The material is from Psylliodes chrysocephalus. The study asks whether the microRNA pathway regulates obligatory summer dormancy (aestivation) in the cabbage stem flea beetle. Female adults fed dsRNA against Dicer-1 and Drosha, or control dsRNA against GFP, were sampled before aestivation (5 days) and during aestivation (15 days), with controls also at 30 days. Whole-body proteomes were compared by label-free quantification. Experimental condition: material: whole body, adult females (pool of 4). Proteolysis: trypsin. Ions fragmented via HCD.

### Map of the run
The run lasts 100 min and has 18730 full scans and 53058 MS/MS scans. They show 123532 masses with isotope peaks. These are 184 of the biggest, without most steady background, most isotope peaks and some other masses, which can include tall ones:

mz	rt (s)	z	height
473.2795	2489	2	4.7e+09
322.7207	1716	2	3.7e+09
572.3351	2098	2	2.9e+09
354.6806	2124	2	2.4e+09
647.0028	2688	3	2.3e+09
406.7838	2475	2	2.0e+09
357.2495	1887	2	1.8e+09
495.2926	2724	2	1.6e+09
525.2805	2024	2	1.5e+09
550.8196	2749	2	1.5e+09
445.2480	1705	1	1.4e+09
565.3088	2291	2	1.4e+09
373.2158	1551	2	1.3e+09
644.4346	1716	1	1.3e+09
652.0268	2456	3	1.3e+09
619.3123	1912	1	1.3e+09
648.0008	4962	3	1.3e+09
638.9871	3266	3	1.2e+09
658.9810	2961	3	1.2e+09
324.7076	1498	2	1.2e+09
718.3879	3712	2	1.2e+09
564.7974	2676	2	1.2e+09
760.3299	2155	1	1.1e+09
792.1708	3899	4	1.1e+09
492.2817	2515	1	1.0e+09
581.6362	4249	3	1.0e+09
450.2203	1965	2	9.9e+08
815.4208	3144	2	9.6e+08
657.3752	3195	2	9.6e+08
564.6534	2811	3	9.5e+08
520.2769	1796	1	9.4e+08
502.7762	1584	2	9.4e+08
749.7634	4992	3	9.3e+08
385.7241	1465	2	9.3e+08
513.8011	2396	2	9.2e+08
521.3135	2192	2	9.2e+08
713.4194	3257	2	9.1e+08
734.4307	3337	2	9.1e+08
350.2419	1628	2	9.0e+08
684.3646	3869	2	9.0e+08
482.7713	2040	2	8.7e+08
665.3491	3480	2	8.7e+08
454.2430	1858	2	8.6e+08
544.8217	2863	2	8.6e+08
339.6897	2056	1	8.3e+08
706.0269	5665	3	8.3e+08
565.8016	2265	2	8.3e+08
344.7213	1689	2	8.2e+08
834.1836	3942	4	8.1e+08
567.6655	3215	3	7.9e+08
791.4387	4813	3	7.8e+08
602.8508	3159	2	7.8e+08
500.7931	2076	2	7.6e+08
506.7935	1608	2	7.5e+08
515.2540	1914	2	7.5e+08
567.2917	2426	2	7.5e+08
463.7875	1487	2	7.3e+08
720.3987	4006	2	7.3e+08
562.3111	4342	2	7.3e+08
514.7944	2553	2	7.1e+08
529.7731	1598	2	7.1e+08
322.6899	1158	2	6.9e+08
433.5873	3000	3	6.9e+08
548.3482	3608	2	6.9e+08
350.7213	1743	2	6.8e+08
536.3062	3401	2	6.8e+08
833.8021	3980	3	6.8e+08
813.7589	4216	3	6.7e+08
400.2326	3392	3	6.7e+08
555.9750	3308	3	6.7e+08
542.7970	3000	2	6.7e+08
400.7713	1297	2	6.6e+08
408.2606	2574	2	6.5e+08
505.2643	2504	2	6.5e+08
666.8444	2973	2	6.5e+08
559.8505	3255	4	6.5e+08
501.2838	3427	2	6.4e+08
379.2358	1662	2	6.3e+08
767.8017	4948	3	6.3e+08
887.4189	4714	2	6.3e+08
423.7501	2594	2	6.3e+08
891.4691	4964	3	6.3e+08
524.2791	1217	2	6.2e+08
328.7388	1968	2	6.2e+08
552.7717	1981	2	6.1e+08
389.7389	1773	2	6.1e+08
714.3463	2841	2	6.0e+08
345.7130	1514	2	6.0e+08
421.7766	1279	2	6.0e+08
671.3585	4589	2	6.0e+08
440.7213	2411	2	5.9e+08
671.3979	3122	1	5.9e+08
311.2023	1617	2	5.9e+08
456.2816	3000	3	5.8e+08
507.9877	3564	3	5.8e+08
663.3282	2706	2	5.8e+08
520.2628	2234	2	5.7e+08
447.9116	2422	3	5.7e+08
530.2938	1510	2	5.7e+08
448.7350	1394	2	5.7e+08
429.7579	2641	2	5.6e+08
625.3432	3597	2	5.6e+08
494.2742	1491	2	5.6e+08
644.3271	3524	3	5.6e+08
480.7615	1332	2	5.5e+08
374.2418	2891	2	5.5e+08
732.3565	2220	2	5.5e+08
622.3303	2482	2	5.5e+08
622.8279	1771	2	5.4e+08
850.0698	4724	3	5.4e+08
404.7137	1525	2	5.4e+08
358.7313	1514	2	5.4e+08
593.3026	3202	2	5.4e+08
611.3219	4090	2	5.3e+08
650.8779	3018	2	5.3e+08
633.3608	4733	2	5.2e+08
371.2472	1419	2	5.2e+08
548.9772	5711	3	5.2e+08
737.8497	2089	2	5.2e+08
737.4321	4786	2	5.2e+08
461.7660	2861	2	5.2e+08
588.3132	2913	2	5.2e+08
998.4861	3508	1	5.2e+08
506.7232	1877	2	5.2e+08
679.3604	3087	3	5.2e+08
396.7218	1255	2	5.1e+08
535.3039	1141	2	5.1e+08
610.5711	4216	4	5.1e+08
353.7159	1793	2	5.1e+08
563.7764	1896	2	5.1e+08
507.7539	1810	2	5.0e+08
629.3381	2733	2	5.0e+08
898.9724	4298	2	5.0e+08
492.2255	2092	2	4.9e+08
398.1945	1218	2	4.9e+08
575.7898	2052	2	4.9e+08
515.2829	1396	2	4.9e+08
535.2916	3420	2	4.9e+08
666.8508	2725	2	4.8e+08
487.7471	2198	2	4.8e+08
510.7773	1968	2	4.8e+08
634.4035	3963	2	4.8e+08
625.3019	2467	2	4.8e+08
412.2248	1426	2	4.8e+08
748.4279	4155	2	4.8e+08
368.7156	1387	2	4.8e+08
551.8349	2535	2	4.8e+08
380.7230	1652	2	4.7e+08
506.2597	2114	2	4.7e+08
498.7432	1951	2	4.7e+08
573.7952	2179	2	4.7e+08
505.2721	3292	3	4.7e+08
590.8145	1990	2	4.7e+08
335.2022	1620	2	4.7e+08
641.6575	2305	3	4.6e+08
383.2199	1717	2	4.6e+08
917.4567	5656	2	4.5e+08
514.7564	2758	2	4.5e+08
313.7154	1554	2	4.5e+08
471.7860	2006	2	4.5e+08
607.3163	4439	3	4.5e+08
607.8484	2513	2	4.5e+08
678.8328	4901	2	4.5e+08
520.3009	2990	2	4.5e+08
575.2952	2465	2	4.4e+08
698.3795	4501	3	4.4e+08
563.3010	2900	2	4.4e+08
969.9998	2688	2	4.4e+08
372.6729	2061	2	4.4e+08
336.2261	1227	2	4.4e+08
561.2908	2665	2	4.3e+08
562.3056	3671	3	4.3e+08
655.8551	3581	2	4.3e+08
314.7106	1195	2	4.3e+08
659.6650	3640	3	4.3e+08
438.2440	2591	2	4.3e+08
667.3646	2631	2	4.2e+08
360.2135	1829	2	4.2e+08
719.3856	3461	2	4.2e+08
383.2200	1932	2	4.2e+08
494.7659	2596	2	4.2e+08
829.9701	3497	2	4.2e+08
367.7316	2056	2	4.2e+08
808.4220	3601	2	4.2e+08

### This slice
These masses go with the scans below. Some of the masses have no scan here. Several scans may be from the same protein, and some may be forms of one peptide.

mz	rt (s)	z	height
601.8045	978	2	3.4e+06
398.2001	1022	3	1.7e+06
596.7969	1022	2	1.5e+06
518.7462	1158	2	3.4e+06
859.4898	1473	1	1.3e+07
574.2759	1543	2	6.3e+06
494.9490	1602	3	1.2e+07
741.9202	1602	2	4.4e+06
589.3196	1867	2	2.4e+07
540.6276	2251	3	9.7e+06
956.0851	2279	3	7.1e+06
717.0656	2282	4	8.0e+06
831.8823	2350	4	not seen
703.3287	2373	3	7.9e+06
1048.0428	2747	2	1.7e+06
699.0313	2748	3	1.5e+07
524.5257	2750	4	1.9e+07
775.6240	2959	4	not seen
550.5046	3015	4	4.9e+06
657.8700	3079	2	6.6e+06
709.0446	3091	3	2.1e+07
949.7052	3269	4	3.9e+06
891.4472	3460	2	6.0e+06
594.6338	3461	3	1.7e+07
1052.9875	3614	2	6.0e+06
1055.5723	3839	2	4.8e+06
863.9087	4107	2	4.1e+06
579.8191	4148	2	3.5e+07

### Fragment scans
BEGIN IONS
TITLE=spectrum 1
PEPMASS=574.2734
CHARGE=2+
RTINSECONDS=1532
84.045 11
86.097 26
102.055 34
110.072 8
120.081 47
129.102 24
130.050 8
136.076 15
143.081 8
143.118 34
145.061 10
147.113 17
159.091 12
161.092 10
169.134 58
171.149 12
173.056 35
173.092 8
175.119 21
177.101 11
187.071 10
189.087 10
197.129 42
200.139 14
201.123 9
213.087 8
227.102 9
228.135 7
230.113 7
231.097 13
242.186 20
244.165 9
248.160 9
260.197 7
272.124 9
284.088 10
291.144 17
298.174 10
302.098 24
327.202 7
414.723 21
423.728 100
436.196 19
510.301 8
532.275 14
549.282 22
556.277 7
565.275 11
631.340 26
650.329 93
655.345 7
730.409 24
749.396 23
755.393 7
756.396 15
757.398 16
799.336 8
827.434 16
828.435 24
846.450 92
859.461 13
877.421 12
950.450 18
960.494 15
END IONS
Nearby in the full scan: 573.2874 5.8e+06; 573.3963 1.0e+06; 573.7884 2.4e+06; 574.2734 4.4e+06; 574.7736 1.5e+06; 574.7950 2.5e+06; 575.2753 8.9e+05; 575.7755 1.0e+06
Peak annotations:
y1	175.119
y3	436.196
y4	549.282
y5	650.329
y6	749.396
y7	846.450
y7²⁺	423.728
b2	173.056
b3	302.098
y7-H2O	828.435
y7-H2O²⁺	414.723
b3-H2O	284.088
a2	145.061
precursor-H2O²⁺	565.275
int. PV-CO	169.134
int. GE	187.071
int. PV	197.129
int. VT	201.123
int. EP	227.102
int. PVT	298.174
immonium E-H2O	84.045
immonium L/I	86.097
immonium E	102.055
Ranked matches:
1. DGEPVTLTC(cam)R - very strong, 99%
From: non-specific serine/threonine protein kinase (PSYICH_LOCUS4557, A0A9P0CR31)

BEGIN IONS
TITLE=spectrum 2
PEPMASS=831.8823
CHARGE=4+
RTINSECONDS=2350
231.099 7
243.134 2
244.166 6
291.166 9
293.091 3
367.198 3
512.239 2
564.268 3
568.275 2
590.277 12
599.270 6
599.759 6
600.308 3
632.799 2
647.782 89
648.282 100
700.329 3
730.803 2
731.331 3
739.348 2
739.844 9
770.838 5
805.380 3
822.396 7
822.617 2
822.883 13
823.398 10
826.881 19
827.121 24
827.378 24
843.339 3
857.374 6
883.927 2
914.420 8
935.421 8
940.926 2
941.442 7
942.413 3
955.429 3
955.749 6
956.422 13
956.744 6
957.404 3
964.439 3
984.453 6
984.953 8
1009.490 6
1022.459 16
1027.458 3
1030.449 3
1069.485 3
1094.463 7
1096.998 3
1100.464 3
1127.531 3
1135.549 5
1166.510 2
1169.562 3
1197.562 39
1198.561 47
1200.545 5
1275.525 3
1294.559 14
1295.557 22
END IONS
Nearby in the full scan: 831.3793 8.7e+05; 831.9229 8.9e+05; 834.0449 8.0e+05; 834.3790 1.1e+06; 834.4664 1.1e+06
Peak annotations:
y3	291.166
y6	590.277
y9	935.421
y10	1022.459
y11	1135.549
y11²⁺	568.275
y12²⁺	632.799
y15²⁺	805.380
y18²⁺	940.926
y19²⁺	984.453
y21³⁺	731.331
y26³⁺	955.749
y28³⁺	1027.458
b2	243.134
b15²⁺	857.374
b17²⁺	964.439
b19²⁺	1094.463
y14-H2O²⁺	739.844
b17-H2O²⁺	955.429
b23-NH3²⁺	1294.559
precursor-H2O⁴⁺	826.881
precursor-NH3⁴⁺	827.121
precursor-NH3⁴⁺ iso1	827.378
y19²⁺ iso1	984.953
Ranked matches:
1. ELSKYEYSMSHSDGVITMEISGC(cam)KPSDSGK selected as M+2 - strong, 90%
From: non-specific serine/threonine protein kinase (PSYICH_LOCUS4557, A0A9P0CR31)

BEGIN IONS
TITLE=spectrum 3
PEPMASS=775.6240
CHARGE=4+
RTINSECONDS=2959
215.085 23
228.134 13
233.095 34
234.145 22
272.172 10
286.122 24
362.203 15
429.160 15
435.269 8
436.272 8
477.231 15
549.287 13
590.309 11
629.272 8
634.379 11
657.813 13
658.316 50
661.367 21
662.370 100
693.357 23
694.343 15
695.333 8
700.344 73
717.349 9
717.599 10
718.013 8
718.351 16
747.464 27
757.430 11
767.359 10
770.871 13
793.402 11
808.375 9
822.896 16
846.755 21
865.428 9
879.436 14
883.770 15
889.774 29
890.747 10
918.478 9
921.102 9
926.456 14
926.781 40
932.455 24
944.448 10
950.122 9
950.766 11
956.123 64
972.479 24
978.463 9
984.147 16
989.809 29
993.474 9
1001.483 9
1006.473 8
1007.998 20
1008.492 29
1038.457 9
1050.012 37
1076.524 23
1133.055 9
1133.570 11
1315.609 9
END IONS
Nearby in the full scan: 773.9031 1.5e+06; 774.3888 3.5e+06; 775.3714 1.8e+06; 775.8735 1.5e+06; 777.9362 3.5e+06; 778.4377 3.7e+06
Peak annotations:
y2	234.145
y3	362.203
y4	477.231
y5	590.309
y8	918.478
y12²⁺	693.357
y15²⁺	822.896
y16²⁺	879.436
y17²⁺	972.479
y18²⁺	1007.998
y19²⁺	1076.524
y19³⁺	718.013
y20²⁺	1133.055
y21³⁺	793.402
y22³⁺	846.755
y23³⁺	889.774
y24³⁺	932.455
y25³⁺	956.123
y25⁴⁺	717.349
y26³⁺	989.809
b2	233.095
b2-H2O	215.085
b3-H2O	286.122
precursor-H2O⁴⁺	770.871
int. LIHA	435.269
y25⁴⁺ iso1	717.599
y19³⁺ iso1	718.351
y18²⁺ iso1	1008.492
Ranked matches:
1. MTAQEC(cam)LIHAWLSGDHSDKTQVIDQSK selected as M+1 - very strong, 98%
From: non-specific serine/threonine protein kinase (PSYICH_LOCUS4557, A0A9P0CR31)

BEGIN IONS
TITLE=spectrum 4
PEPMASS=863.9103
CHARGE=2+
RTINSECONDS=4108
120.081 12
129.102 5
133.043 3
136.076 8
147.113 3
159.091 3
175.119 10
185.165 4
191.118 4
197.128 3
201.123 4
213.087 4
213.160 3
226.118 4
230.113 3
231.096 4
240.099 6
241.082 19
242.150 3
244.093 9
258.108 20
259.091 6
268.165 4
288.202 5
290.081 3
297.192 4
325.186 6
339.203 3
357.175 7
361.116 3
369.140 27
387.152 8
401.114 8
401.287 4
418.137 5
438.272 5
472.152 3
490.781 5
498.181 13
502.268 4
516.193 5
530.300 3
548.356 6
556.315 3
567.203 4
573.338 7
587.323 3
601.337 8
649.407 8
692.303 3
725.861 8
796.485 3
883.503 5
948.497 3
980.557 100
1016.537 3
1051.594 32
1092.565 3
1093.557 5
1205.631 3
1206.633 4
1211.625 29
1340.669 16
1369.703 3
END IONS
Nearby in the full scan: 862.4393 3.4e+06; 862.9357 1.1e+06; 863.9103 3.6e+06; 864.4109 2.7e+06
Peak annotations:
y1	175.119
y2	288.202
y3	401.287
y4	548.356
y5	649.407
y7	883.503
y8	980.557
y8²⁺	490.781
y9	1051.594
y10	1211.625
y11	1340.669
b2	259.091
b3	387.152
b4	516.193
y12-H2O²⁺	725.861
b2-H2O	241.082
b3-H2O	369.140
b4-H2O	498.181
a2	231.096
int. EQ-CO	230.113
int. EQ-H2O	240.099
int. EQ	258.108
int. EC(cam)	290.081
int. EC(cam)A	361.116
int. QEC(cam)	418.137
immonium F	120.081
immonium C(cam)	133.043
Ranked matches:
1. EEQEC(cam)APSFTFLLR - very strong, 99%
From: non-specific serine/threonine protein kinase (PSYICH_LOCUS4557, A0A9P0CR31)

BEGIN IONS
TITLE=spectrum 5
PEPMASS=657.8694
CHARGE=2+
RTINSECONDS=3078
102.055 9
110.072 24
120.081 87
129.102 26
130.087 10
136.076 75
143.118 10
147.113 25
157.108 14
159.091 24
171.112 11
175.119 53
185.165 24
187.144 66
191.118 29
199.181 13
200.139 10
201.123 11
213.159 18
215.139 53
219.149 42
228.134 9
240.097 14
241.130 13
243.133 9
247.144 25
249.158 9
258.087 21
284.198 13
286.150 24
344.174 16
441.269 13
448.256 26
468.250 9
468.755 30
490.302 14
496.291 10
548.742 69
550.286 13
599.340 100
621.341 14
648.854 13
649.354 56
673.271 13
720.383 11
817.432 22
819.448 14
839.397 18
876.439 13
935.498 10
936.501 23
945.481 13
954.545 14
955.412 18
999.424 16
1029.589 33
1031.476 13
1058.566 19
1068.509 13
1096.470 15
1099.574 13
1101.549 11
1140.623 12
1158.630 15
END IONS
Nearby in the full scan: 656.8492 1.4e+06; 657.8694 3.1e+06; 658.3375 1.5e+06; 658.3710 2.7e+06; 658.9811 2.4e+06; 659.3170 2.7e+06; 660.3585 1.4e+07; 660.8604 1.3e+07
Peak annotations:
y1	175.119
y6	819.448
y8	1029.589
y9	1158.630
b2	286.150
b4	496.291
b8	954.545
b9	1140.623
y1-H2O	157.108
y2-NH3	344.174
precursor-H2O²⁺	648.854
precursor-NH3²⁺	649.354
immonium E	102.055
immonium F	120.081
immonium W	159.091
Ranked matches:
1. REPLPFTLWR - very strong, 98%
From: non-specific serine/threonine protein kinase (PSYICH_LOCUS4557, A0A9P0CR31)

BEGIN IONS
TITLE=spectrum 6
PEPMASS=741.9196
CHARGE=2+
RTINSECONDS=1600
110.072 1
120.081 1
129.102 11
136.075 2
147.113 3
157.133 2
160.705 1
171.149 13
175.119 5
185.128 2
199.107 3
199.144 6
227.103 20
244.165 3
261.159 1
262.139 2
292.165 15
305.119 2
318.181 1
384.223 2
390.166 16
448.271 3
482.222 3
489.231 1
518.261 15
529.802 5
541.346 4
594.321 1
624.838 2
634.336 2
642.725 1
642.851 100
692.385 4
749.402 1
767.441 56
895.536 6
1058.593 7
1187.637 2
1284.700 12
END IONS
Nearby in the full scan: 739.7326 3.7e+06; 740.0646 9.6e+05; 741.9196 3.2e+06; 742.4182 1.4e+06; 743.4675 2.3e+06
Peak annotations:
y1	175.119
y5	541.346
y7	767.441
y7²⁺	384.223
y8	895.536
y8²⁺	448.271
y9	1058.593
y9²⁺	529.802
y10	1187.637
y10²⁺	594.321
y11	1284.700
y11²⁺	642.851
y12²⁺	692.385
b2	199.144
y11-NH3²⁺	634.336
a2	171.149
int. PE-CO	199.107
int. PE	227.103
int. YK	292.165
int. PEY	390.166
int. VPEY	489.231
int. PEYK	518.261
immonium Y	136.075
Ranked matches:
1. VVPEYKPEAPVVR - very strong, 99%
From: non-specific serine/threonine protein kinase (PSYICH_LOCUS4557, A0A9P0CR31)

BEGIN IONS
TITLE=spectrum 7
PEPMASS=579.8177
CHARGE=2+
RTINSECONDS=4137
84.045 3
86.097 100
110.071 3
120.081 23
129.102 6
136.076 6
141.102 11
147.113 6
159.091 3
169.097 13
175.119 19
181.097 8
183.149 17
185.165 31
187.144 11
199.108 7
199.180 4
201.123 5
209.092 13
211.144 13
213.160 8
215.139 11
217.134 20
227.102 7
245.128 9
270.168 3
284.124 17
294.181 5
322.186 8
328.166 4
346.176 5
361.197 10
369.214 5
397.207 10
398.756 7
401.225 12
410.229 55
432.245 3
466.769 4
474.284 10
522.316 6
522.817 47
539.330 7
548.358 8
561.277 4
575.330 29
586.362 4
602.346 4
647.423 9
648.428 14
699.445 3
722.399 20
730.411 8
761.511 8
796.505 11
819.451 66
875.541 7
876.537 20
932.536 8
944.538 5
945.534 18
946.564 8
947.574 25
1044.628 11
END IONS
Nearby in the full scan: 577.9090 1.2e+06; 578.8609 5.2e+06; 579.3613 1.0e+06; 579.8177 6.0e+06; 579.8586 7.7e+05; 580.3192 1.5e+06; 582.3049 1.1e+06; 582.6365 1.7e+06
Peak annotations:
y1	175.119
y2	361.197
y3	474.284
y4	575.330
y5	722.399
y6	819.451
y6²⁺	410.229
y7	932.536
y7²⁺	466.769
b2	227.102
y6-H2O²⁺	401.225
b2-H2O	209.092
a2	199.108
int. TL-CO	187.144
int. TL	215.139
int. PF-CO	217.134
int. PF	245.128
int. PFT-H2O	328.166
int. PFT	346.176
immonium E-H2O	84.045
immonium L/I	86.097
immonium F	120.081
immonium W	159.091
Ranked matches:
1. EPLPFTLWR - very strong, 99%
From: non-specific serine/threonine protein kinase (PSYICH_LOCUS4557, A0A9P0CR31)
Another precursor seems to contribute: IPADIVFIIR (2+, m/z 578.86): b2 211.144, b4 397.207, y4 548.358, y5 647.423, y7 875.541

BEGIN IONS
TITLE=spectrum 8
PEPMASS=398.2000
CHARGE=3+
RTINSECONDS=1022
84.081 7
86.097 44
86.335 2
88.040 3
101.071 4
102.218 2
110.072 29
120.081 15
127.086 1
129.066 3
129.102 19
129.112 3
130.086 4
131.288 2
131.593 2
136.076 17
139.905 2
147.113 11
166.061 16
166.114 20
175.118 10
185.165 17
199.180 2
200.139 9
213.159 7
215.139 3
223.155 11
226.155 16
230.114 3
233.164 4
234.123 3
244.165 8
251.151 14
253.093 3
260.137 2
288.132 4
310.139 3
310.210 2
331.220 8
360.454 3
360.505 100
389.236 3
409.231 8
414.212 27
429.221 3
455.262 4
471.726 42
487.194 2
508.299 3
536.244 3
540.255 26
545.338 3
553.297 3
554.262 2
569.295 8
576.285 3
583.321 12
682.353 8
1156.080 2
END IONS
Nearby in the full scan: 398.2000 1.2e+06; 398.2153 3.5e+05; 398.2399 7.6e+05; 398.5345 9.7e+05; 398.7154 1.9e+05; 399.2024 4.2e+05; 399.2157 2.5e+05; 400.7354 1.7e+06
Peak annotations:
y1	175.118
y2	331.220
y2²⁺	166.114
y6²⁺	414.212
y7²⁺	471.726
y8²⁺	540.255
y8³⁺	360.505
b2	251.151
y3-NH3	429.221
y4-NH3	576.285
a2	223.155
int. HD	253.093
int. HDAY	487.194
immonium L/I	86.097
immonium D	88.040
immonium H	110.072
immonium F	120.081
immonium R	129.112
immonium Y	136.076
Ranked matches:
1. IHDAYFDRR - very strong, 98%
From: non-specific serine/threonine protein kinase (PSYICH_LOCUS4557, A0A9P0CR31)

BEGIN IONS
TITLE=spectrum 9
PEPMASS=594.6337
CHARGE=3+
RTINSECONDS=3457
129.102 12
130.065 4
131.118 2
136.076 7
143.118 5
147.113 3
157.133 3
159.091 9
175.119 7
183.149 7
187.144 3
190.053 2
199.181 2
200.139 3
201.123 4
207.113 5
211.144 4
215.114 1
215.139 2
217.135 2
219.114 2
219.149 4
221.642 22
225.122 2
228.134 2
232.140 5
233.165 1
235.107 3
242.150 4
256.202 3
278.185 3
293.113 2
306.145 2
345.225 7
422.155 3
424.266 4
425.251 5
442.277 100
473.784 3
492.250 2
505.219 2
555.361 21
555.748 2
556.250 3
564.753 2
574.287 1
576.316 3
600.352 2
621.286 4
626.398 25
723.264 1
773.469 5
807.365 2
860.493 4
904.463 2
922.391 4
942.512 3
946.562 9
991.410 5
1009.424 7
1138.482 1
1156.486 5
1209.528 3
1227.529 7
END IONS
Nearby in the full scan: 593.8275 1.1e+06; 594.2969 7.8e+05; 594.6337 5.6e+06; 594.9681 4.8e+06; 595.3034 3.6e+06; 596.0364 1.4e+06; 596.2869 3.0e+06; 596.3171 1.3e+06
Peak annotations:
y1	175.119
y2	232.140
y3	345.225
y4	442.277
y4²⁺	221.642
y5	555.361
y5²⁺	278.185
y6	626.398
y7	773.469
y8	860.493
b2	200.139
b4	492.250
b5	621.286
b6	807.365
b7	922.391
b8	1009.424
b8²⁺	505.219
b9	1156.486
b10	1227.529
y2-NH3	215.114
y4-H2O	424.266
y4-NH3	425.251
b8-H2O	991.410
b9-H2O	1138.482
b10-H2O	1209.528
int. LP-CO	183.149
int. SF-CO	207.113
int. LP	211.144
int. FA	219.114
int. SF	235.107
int. YE	293.113
int. SFA	306.145
int. YEE	422.155
immonium Y	136.076
immonium W	159.091
Ranked matches:
1. AKYEEWDSFALPIGR - very strong, 98%
From: non-specific serine/threonine protein kinase (PSYICH_LOCUS4557, A0A9P0CR31)

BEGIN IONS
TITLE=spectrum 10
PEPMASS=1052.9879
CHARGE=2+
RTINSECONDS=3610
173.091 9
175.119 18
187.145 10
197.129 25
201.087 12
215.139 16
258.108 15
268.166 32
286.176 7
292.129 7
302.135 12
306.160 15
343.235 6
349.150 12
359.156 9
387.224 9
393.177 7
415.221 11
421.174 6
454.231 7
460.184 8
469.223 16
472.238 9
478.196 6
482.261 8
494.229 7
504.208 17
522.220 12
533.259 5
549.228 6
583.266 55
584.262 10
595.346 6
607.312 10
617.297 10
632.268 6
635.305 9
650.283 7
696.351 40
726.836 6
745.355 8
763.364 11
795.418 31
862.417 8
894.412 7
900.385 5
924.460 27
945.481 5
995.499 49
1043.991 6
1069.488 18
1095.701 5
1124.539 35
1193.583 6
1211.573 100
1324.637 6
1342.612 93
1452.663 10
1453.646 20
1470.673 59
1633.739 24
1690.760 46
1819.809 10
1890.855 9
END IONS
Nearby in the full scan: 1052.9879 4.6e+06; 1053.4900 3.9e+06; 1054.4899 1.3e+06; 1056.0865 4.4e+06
Peak annotations:
y1	175.119
y2	306.160
y3	469.223
y4	583.266
y5	696.351
y6	795.418
y7	924.460
y8	995.499
y9	1124.539
y10	1211.573
y11	1342.612
y12	1470.673
y13	1633.739
y14	1690.760
y15	1819.809
y16	1890.855
b2	215.139
b3	286.176
b4	415.221
b5	472.238
b6	635.305
b7	763.364
b8	894.412
y12-H2O	1452.663
y12-NH3	1453.646
y12-H2O²⁺	726.836
b2-H2O	197.129
b3-H2O	268.166
b5-H2O	454.231
b6-H2O	617.297
b7-H2O	745.355
a2	187.145
a4	387.224
a6	607.312
precursor-H2O²⁺	1043.991
int. TA	173.091
int. AE	201.087
int. AEG	258.108
int. YQ	292.129
int. TAE	302.135
int. GYQ	349.150
int. TAEG	359.156
int. AEGY	421.174
int. EGYQ	478.196
Ranked matches:
1. ITAEGYQMSEAEVINYMR - very strong, 99%
From: non-specific serine/threonine protein kinase (PSYICH_LOCUS4557, A0A9P0CR31)

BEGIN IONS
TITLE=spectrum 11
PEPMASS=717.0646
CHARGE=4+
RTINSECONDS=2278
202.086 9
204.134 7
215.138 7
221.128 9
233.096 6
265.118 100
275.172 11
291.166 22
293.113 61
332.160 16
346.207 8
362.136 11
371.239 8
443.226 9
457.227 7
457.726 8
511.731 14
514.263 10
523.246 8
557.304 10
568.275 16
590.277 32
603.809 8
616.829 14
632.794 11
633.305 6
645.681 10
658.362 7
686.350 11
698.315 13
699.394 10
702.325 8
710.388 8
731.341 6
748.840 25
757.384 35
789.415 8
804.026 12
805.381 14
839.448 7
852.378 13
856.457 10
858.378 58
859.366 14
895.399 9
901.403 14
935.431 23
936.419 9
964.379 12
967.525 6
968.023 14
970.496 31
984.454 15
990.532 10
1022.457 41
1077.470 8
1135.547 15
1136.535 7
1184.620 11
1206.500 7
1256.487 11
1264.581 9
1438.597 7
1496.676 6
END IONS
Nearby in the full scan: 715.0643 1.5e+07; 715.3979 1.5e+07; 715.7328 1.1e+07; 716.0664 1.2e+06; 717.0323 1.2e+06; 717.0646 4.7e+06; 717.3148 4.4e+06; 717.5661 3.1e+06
Peak annotations:
y2	204.134
y3	291.166
y6	590.277
y9	935.431
y10	1022.457
y10²⁺	511.731
y11	1135.547
y11²⁺	568.275
y12	1264.581
y12²⁺	632.794
y13²⁺	698.315
y14	1496.676
y14²⁺	748.840
y15²⁺	805.381
y19²⁺	984.454
y20³⁺	702.325
y21³⁺	731.341
y23³⁺	804.026
y24³⁺	858.378
y25³⁺	901.403
b2	293.113
b11	1256.487
a2	265.118
int. IT	215.138
int. TM	233.096
int. TME	362.136
Ranked matches:
1. YEYSMSHSDGVITMEISGC(cam)KPSDSGK - very strong, 99%
From: non-specific serine/threonine protein kinase (PSYICH_LOCUS4557, A0A9P0CR31)
Another precursor seems to contribute: FTTINVAEGEPVR (2+, m/z 716.88): y3 371.239, y5 557.304, y6 686.350, y7 757.384, y8 856.457, y9 970.496, y11 1184.620

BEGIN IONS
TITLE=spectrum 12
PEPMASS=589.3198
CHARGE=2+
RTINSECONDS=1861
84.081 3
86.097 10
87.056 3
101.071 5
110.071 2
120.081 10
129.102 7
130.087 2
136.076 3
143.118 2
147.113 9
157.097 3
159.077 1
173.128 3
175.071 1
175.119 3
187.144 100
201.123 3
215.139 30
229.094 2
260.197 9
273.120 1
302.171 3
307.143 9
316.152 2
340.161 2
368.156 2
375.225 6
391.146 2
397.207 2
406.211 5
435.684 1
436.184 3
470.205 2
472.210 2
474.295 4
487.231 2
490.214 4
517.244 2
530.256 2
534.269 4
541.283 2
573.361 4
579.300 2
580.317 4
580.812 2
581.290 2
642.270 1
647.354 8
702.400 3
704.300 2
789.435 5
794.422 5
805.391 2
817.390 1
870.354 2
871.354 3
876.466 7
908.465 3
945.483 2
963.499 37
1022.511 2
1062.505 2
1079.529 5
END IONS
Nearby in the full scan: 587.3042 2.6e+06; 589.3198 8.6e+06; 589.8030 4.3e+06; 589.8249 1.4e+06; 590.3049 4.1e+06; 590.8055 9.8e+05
Peak annotations:
y1	147.113
y2	260.197
y3	375.225
y4	474.295
y5	573.361
y6	702.400
y7	789.435
y8	876.466
y9	963.499
b2	215.139
b3	302.171
y1-H2O	129.102
y1-NH3	130.087
y9-H2O	945.483
a2	187.144
precursor-H2O²⁺	580.317
precursor-NH3²⁺	580.812
int. LS-CO	173.128
int. SS	175.071
int. LS	201.123
int. SEV	316.152
int. SSSE	391.146
immonium K-NH3	84.081
immonium L/I	86.097
Ranked matches:
1. TLSSSEVVDLK - very strong, 99%
From: non-specific serine/threonine protein kinase (PSYICH_LOCUS4557, A0A9P0CR31)

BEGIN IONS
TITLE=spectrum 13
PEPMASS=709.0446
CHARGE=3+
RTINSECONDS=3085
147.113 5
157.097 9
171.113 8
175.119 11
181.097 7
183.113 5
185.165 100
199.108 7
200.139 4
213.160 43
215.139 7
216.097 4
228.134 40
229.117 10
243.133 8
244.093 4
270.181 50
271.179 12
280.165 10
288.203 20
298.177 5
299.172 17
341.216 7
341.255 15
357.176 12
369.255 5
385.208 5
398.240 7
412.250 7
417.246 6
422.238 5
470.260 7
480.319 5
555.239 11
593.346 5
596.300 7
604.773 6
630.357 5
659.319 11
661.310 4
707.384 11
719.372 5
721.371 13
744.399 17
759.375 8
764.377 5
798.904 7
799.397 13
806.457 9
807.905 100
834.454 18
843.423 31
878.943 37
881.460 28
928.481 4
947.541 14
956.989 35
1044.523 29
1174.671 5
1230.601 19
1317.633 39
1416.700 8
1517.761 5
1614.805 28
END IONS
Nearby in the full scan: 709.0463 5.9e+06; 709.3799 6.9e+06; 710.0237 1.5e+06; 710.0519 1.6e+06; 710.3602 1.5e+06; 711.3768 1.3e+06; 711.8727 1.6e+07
Peak annotations:
y1	175.119
y2	288.203
y3	417.246
y5	630.357
y6	744.399
y7	881.460
y8	1044.523
y9	1230.601
y10	1317.633
y10²⁺	659.319
y11	1416.700
y12	1517.761
y12²⁺	759.375
y13	1614.805
y13²⁺	807.905
y14²⁺	843.423
y15²⁺	878.943
y16²⁺	928.481
y17²⁺	956.989
b2	213.160
b3	270.181
y2-NH3	271.179
y13-H2O²⁺	798.904
y13-NH3²⁺	799.397
a2	185.165
int. GV	157.097
int. IG	171.113
int. PT-H2O	181.097
int. PT	199.108
int. EL-CO	215.139
int. GVA	228.134
int. VE	229.117
int. EL	243.133
int. PTV-H2O	280.165
int. PTV	298.177
int. GVAA	299.172
int. IGVA	341.216
int. PTVS	385.208
Ranked matches:
1. VIGVAAPTVSWYHNNVELR - very strong, 99%
From: non-specific serine/threonine protein kinase (PSYICH_LOCUS4557, A0A9P0CR31)

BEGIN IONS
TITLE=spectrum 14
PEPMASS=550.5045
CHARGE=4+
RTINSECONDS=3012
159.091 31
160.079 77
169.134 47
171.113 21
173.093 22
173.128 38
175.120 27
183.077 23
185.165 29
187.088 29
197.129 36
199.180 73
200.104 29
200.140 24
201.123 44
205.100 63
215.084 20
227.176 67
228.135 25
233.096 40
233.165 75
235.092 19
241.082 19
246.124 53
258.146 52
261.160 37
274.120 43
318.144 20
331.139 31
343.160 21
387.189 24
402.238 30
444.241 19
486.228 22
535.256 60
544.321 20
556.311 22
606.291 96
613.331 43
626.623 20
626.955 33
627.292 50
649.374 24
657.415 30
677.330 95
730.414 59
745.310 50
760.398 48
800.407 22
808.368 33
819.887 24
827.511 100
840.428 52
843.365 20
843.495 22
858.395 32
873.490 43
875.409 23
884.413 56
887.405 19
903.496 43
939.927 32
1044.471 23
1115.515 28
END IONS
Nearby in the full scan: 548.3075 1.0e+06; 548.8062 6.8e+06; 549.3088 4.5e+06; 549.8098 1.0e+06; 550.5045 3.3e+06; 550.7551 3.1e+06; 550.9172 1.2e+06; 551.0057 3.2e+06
Peak annotations:
y4	486.228
y7	745.310
y8	858.395
y9	1044.471
y10	1115.515
y14²⁺	819.887
y15²⁺	884.413
b2	233.096
y15-H2O²⁺	875.409
y16-NH3²⁺	939.927
b2-H2O	215.084
a2	205.100
immonium W	159.091
Ranked matches:
1. MTAQEC(cam)LIHAWLSGDHSDK - strong, 90%
From: non-specific serine/threonine protein kinase (PSYICH_LOCUS4557, A0A9P0CR31)

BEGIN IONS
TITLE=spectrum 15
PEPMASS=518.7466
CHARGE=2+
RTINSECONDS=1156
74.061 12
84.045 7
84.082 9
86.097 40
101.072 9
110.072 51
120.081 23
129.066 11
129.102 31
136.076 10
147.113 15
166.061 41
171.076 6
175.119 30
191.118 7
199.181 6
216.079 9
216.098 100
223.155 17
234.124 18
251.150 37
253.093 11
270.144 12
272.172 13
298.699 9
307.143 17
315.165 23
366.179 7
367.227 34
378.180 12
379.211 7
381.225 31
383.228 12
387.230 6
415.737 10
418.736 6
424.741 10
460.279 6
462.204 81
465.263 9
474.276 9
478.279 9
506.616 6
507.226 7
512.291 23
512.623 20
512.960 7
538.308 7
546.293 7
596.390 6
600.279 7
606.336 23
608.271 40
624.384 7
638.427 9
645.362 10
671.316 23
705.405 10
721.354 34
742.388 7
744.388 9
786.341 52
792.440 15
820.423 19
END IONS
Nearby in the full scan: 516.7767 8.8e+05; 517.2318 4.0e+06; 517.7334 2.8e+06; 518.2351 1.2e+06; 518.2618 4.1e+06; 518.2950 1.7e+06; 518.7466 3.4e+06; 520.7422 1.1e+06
Compared with scan 8, this peptide measures about 156.10 Da lighter. Shared peaks include scan 8's b2 and y1. Shifted by that mass, divided by the ion's charge: scan 8's y8²⁺ to 462.204 (y7²⁺ here).
Peak annotations:
y1	175.119
y5	671.316
y6	786.341
y7²⁺	462.204
b2	251.150
b3	366.179
b5	600.279
a2	223.155
immonium L/I	86.097
immonium H	110.072
immonium F	120.081
immonium Y	136.076
Ranked matches:
1. IHDAYFDR - very strong, 99%
From: non-specific serine/threonine protein kinase (PSYICH_LOCUS4557, A0A9P0CR31)

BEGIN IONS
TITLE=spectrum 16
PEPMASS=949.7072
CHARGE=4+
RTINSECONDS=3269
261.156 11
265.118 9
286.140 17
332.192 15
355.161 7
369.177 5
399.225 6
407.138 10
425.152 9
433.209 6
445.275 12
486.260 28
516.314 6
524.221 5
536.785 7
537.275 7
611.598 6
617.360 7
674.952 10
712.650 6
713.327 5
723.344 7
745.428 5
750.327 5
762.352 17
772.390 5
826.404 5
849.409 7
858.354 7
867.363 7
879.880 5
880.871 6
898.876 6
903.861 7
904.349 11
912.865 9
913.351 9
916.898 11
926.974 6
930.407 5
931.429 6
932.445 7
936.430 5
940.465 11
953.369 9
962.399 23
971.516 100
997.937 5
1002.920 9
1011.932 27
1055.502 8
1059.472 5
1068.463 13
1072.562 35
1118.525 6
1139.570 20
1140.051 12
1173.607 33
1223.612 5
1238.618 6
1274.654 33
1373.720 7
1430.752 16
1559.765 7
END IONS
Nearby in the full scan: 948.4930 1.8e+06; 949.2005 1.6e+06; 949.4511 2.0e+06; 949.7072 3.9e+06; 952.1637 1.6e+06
Peak annotations:
y2	261.156
y3	332.192
y4	445.275
y5	516.314
y6	617.360
y7	745.428
y9	971.516
y9²⁺	486.260
y10	1072.562
y10²⁺	536.785
y11	1173.607
y12	1274.654
y13	1373.720
y14	1430.752
b2	265.118
b3	425.152
b4	524.221
b16²⁺	912.865
b17²⁺	962.399
b18²⁺	1011.932
b19²⁺	1068.463
b3-H2O	407.138
b16-H2O²⁺	903.861
b16-NH3²⁺	904.349
b18-H2O²⁺	1002.920
b19-H2O²⁺	1059.472
int. VEG	286.140
int. PEQ	355.161
int. IVEG	399.225
Ranked matches:
1. YTC(cam)VATNEHGVDETSC(cam)VVIVEGVTTTPEQTALANK selected as M+2 - very strong, 99%
From: non-specific serine/threonine protein kinase (PSYICH_LOCUS4557, A0A9P0CR31)

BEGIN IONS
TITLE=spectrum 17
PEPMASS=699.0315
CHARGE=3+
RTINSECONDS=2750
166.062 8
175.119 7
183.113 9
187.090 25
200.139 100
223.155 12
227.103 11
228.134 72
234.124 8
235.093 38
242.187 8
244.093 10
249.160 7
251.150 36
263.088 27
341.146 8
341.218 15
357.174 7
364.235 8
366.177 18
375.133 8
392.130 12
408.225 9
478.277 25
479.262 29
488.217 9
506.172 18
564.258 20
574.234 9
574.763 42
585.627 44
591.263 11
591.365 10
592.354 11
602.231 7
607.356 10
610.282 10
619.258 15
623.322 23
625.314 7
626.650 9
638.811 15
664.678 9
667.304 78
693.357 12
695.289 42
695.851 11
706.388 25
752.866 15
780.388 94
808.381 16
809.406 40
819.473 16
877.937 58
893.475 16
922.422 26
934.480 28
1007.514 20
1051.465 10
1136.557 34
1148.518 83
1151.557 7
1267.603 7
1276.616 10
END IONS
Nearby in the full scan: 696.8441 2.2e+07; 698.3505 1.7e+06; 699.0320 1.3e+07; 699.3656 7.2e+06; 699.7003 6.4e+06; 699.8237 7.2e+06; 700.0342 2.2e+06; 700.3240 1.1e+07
Peak annotations:
y1	175.119
y4	564.258
y6	808.381
y7	922.422
y8	1051.465
y9	1148.518
y9²⁺	574.763
y10	1276.616
y10²⁺	638.811
y12²⁺	752.866
y13²⁺	809.406
y14²⁺	877.937
y14³⁺	585.627
y15²⁺	934.480
y15³⁺	623.322
b2	228.134
b3	341.218
b4	478.277
b5	591.365
b6	706.388
b7	819.473
a2	200.139
precursor-NH3³⁺	693.357
int. IH-CO	223.155
int. PE	227.103
int. IK	242.187
int. EN	244.093
int. IH	251.150
int. PEN	341.146
int. IIH	364.235
int. HLD	366.177
int. IHLD	479.262
int. ENIM	488.217
Ranked matches:
1. NIIHLDIKPENIMC(cam)QTR - very strong, 99%
From: non-specific serine/threonine protein kinase (PSYICH_LOCUS4557, A0A9P0CR31)

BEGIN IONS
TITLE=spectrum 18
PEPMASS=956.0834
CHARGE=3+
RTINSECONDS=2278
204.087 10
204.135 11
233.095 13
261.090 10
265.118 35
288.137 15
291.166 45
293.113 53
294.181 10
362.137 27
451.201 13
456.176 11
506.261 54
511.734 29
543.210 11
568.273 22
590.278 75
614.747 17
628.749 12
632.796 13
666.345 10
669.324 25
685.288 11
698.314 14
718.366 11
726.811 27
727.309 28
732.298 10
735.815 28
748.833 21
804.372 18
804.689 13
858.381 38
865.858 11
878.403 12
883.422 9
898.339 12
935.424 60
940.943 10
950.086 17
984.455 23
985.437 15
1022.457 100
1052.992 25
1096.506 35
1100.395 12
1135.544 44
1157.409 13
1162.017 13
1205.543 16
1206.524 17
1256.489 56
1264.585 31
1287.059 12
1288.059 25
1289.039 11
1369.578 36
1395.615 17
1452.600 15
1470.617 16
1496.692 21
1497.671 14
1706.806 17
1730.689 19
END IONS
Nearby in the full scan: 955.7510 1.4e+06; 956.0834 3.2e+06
Peak annotations:
y2	204.135
y3	291.166
y6	590.278
y7	718.366
y8	878.403
y9	935.424
y10	1022.457
y10²⁺	511.734
y11	1135.544
y11²⁺	568.273
y12	1264.585
y12²⁺	632.796
y13	1395.615
y13²⁺	698.314
y14	1496.692
y14²⁺	748.833
y17²⁺	883.422
y18²⁺	940.943
y19²⁺	984.455
y20²⁺	1052.992
y21²⁺	1096.506
y22²⁺	1162.017
y23²⁺	1205.543
y24²⁺	1287.059
y24³⁺	858.381
b2	293.113
b3	456.176
b4	543.210
b7	898.339
b9	1100.395
b10	1157.409
b11	1256.489
b11²⁺	628.749
b12	1369.578
b12²⁺	685.288
b13	1470.617
b13²⁺	735.815
b15	1730.689
b15²⁺	865.858
b23²⁺	1288.059
b13-H2O	1452.600
b13-H2O²⁺	726.811
a2	265.118
precursor-NH3³⁺	950.086
int. TM	233.095
int. ME	261.090
int. TME	362.137
b13-H2O²⁺ iso1	727.309
Ranked matches:
1. YEYSMSHSDGVITMEISGC(cam)KPSDSGK selected as M+1 - very strong, 99%
From: non-specific serine/threonine protein kinase (PSYICH_LOCUS4557, A0A9P0CR31)

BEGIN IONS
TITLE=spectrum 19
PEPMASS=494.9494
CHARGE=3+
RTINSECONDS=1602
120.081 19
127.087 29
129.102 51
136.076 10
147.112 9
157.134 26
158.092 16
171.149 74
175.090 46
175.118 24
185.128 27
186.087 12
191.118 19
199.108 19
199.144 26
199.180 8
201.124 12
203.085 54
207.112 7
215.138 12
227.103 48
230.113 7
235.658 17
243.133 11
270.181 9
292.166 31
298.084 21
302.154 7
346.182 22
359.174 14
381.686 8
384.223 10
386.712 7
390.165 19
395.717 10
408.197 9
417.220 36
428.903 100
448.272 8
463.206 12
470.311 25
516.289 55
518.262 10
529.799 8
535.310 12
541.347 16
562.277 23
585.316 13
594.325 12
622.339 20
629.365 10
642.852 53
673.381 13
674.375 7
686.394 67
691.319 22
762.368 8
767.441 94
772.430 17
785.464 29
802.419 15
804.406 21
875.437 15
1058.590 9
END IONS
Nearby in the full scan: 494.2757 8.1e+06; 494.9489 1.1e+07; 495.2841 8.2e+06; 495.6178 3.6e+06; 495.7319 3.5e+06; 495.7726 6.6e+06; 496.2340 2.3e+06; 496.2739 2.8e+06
Same neutral mass as scan 6, in a different charge state and at about the same time. Recurring here: that scan's y5, y7, y7²⁺, y8²⁺, y9, y9²⁺, y10²⁺ and y11²⁺.
Peak annotations:
y1	175.118
y4	470.311
y4²⁺	235.658
y5	541.347
y7	767.441
y7²⁺	384.223
y8²⁺	448.272
y9	1058.590
y9²⁺	529.799
y10²⁺	594.325
y11²⁺	642.852
y11³⁺	428.903
b2	199.144
y1-NH3	158.092
y10-H2O²⁺	585.316
a2	171.149
int. PEY	390.165
int. PEYK	518.262
immonium Y	136.076
Ranked matches:
1. VVPEYKPEAPVVR - very strong, 99%
From: non-specific serine/threonine protein kinase (PSYICH_LOCUS4557, A0A9P0CR31)
Another precursor seems to contribute: AMVGIVAGGGR (2+, m/z 494.27): b2 203.085, b3 302.154, y4 346.182, b4 359.174, y5 417.220, y6 516.289, y8 686.394, y9 785.464

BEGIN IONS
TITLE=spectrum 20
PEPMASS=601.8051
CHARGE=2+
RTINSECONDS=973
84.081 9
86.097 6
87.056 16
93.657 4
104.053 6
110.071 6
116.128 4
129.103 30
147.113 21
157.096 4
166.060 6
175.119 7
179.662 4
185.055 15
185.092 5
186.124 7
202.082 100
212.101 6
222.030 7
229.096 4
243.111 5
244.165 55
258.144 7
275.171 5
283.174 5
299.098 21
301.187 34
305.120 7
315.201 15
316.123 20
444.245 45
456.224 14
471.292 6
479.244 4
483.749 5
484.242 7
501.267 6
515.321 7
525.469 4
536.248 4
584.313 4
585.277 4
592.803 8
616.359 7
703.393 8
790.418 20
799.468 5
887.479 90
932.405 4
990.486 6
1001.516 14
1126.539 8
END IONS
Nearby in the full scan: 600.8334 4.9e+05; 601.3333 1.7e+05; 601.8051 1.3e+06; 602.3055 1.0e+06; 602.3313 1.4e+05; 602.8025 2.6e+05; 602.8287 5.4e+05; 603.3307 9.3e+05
Peak annotations:
y1	147.113
y2	244.165
y3	315.201
y5	515.321
y6	616.359
y7	703.393
y8	790.418
y9	887.479
y9²⁺	444.245
y10	1001.516
y10²⁺	501.267
b2	202.082
b3	316.123
y1-H2O	129.103
b2-NH3	185.055
b3-NH3	299.098
precursor-H2O²⁺	592.803
int. PS-CO	157.096
int. PS	185.092
int. NP	212.101
immonium K-NH3	84.081
immonium L/I	86.097
immonium N	87.056
Ranked matches:
1. SNNPSSTSLAPK - very strong, 99%
From: non-specific serine/threonine protein kinase (PSYICH_LOCUS4557, A0A9P0CR31)

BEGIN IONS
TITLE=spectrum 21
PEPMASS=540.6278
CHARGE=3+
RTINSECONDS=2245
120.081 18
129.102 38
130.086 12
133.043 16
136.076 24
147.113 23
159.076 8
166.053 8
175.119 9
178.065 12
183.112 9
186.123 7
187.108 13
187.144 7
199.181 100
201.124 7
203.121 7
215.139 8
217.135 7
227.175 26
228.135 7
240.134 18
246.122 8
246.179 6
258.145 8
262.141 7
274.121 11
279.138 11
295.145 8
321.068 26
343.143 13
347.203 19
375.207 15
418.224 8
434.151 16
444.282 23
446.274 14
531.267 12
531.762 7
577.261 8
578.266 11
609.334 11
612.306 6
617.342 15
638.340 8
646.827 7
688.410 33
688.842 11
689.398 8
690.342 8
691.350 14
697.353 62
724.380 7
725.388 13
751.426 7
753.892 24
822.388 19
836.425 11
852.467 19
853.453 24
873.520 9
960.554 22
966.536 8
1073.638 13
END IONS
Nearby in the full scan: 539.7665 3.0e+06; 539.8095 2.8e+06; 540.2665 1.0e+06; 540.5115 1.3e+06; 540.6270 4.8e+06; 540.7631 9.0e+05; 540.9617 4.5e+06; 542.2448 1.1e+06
Peak annotations:
y1	147.113
y2	246.179
y4	444.282
y6	688.410
y8	873.520
y9	960.554
y10	1073.638
y11²⁺	617.342
y12²⁺	697.353
y13²⁺	753.892
b2	227.175
y1-H2O	129.102
y1-NH3	130.086
y12-NH3²⁺	688.842
a2	199.181
int. LS-H2O	183.112
int. GK	186.123
int. LS	201.124
int. LSG-H2O	240.134
int. LSG	258.145
int. LC(cam)	274.121
int. C(cam)C(cam)	321.068
int. LC(cam)C(cam)	434.151
immonium F	120.081
immonium C(cam)	133.043
Ranked matches:
1. LLC(cam)C(cam)LSGKPFPTVK - very strong, 99%
From: non-specific serine/threonine protein kinase (PSYICH_LOCUS4557, A0A9P0CR31)

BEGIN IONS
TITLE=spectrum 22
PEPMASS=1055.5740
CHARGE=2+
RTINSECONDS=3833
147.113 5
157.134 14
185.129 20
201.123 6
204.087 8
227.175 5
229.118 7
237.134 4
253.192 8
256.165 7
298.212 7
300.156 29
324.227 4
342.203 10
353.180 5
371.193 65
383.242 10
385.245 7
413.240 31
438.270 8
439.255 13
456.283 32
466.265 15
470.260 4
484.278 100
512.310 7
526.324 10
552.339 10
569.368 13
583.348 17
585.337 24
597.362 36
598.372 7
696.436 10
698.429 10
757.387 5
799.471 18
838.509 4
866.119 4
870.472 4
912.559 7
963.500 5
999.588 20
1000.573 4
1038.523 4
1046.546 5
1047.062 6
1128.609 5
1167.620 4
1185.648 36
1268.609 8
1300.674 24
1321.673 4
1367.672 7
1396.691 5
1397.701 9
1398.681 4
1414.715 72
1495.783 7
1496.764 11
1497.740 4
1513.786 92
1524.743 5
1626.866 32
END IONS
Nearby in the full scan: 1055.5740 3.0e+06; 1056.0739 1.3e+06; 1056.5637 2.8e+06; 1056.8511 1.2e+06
Peak annotations:
y1	147.113
y3	383.242
y5	585.337
y6	698.429
y7	799.471
y8	912.559
y9	999.588
y10	1128.609
y11	1185.648
y12	1300.674
y13	1414.715
y14	1513.786
y14²⁺	757.387
y16²⁺	870.472
y18²⁺	963.500
b2	185.129
b3	256.165
b4	371.193
b5	484.278
b6	597.362
b7	696.436
b16	1626.866
y11-H2O	1167.620
y13-H2O	1396.691
y13-NH3	1397.701
y14-H2O	1495.783
y14-NH3	1496.764
b4-H2O	353.180
b5-H2O	466.265
a2	157.134
a5	456.283
a6	569.368
precursor-NH3²⁺	1047.062
int. SL	201.123
int. LI	227.175
int. DL	229.118
int. HV	237.134
int. LAD	300.156
int. DLI	342.203
int. LADL	413.240
Ranked matches:
1. ALADLIVNDGESLTLTTHVK - very strong, 99%
From: non-specific serine/threonine protein kinase (PSYICH_LOCUS4557, A0A9P0CR31)

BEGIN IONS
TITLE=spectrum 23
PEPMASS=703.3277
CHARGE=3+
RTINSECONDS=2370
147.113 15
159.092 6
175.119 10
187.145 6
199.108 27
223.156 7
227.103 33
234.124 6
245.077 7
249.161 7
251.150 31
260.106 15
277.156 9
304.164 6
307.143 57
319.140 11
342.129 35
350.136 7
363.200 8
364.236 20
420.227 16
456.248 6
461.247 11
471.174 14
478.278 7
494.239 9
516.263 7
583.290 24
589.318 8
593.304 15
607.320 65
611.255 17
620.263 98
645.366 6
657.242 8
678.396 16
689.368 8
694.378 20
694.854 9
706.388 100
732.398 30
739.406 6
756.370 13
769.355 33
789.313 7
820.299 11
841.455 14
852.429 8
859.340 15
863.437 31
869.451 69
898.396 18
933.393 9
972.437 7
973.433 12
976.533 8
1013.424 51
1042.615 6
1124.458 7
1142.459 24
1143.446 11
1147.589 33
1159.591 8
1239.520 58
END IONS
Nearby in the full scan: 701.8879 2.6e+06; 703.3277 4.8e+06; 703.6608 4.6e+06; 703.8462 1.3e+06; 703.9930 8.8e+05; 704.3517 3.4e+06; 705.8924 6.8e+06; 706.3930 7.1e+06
Peak annotations:
y1	147.113
y2	307.143
y3	420.227
y4	583.290
y6	769.355
y7	898.396
y8	1013.424
y9	1142.459
y10	1239.520
y10²⁺	620.263
b2	251.150
b3	364.236
b4	478.278
b5	607.320
b5²⁺	304.164
b6	706.388
b7	869.451
y9-H2O	1124.458
y10-H2O²⁺	611.255
b4-NH3	461.247
b6-NH3	689.368
b7-NH3	852.429
a2	223.156
a6	678.396
a7	841.455
int. PE-CO	199.108
int. PE	227.103
int. ED	245.077
int. YI-CO	249.161
int. YI	277.156
int. PED	342.129
int. GEY	350.136
int. INEV	456.248
int. PEDE	471.174
int. HINE	494.239
Ranked matches:
1. LHINEVYPEDEGEYIC(cam)K - very strong, 99%
From: non-specific serine/threonine protein kinase (PSYICH_LOCUS4557, A0A9P0CR31)

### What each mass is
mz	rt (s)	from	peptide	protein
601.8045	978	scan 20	SNNPSSTSLAPK	non-specific serine/threonine protein kinase (A0A9P0CR31)
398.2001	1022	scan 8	IHDAYFDRR	non-specific serine/threonine protein kinase (A0A9P0CR31)
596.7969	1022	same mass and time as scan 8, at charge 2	IHDAYFDRR	non-specific serine/threonine protein kinase (A0A9P0CR31)
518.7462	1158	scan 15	IHDAYFDR	non-specific serine/threonine protein kinase (A0A9P0CR31)
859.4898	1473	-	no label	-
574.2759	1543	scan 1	DGEPVTLTC(cam)R	non-specific serine/threonine protein kinase (A0A9P0CR31)
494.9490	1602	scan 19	VVPEYKPEAPVVR	non-specific serine/threonine protein kinase (A0A9P0CR31)
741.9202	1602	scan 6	VVPEYKPEAPVVR	non-specific serine/threonine protein kinase (A0A9P0CR31)
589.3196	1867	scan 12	TLSSSEVVDLK	non-specific serine/threonine protein kinase (A0A9P0CR31)
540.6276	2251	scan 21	LLC(cam)C(cam)LSGKPFPTVK	non-specific serine/threonine protein kinase (A0A9P0CR31)
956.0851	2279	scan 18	YEYSMSHSDGVITMEISGC(cam)KPSDSGK selected as M+1	non-specific serine/threonine protein kinase (A0A9P0CR31)
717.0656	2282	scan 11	YEYSMSHSDGVITMEISGC(cam)KPSDSGK	non-specific serine/threonine protein kinase (A0A9P0CR31)
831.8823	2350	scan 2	ELSKYEYSMSHSDGVITMEISGC(cam)KPSDSGK selected as M+2	non-specific serine/threonine protein kinase (A0A9P0CR31)
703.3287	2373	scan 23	LHINEVYPEDEGEYIC(cam)K	non-specific serine/threonine protein kinase (A0A9P0CR31)
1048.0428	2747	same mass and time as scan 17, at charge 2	NIIHLDIKPENIMC(cam)QTR	non-specific serine/threonine protein kinase (A0A9P0CR31)
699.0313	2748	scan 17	NIIHLDIKPENIMC(cam)QTR	non-specific serine/threonine protein kinase (A0A9P0CR31)
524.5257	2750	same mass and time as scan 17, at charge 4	NIIHLDIKPENIMC(cam)QTR	non-specific serine/threonine protein kinase (A0A9P0CR31)
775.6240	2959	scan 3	MTAQEC(cam)LIHAWLSGDHSDKTQVIDQSK selected as M+1	non-specific serine/threonine protein kinase (A0A9P0CR31)
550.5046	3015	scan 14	MTAQEC(cam)LIHAWLSGDHSDK	non-specific serine/threonine protein kinase (A0A9P0CR31)
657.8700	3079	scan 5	REPLPFTLWR	non-specific serine/threonine protein kinase (A0A9P0CR31)
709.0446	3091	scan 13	VIGVAAPTVSWYHNNVELR	non-specific serine/threonine protein kinase (A0A9P0CR31)
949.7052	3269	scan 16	YTC(cam)VATNEHGVDETSC(cam)VVIVEGVTTTPEQTALANK selected as M+2	non-specific serine/threonine protein kinase (A0A9P0CR31)
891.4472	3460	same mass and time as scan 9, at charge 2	AKYEEWDSFALPIGR	non-specific serine/threonine protein kinase (A0A9P0CR31)
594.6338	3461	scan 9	AKYEEWDSFALPIGR	non-specific serine/threonine protein kinase (A0A9P0CR31)
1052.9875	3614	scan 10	ITAEGYQMSEAEVINYMR	non-specific serine/threonine protein kinase (A0A9P0CR31)
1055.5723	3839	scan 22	ALADLIVNDGESLTLTTHVK	non-specific serine/threonine protein kinase (A0A9P0CR31)
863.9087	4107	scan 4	EEQEC(cam)APSFTFLLR	non-specific serine/threonine protein kinase (A0A9P0CR31)
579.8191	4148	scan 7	EPLPFTLWR	non-specific serine/threonine protein kinase (A0A9P0CR31)

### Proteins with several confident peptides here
- Scans 1, 2, 3, 4, 5, 6, 7, 8, 9, 10, 11, 12, 13, 14, 15, 16, 17, 18, 19, 20, 21, 22 and 23: 21 peptides of non-specific serine/threonine protein kinase (PSYICH_LOCUS4557, A0A9P0CR31). These scans cover residues 8030-8047, 8060-8076, 8188-8214, 8224-8238, 8255-8263, 8290-8308, 8362-8374, 8376-8399, 8411-8424, 8431-8495, 8532-8543, 8607-8626, 8641-8651, 8659-8675 and 8723-8732 of its 8904 residues.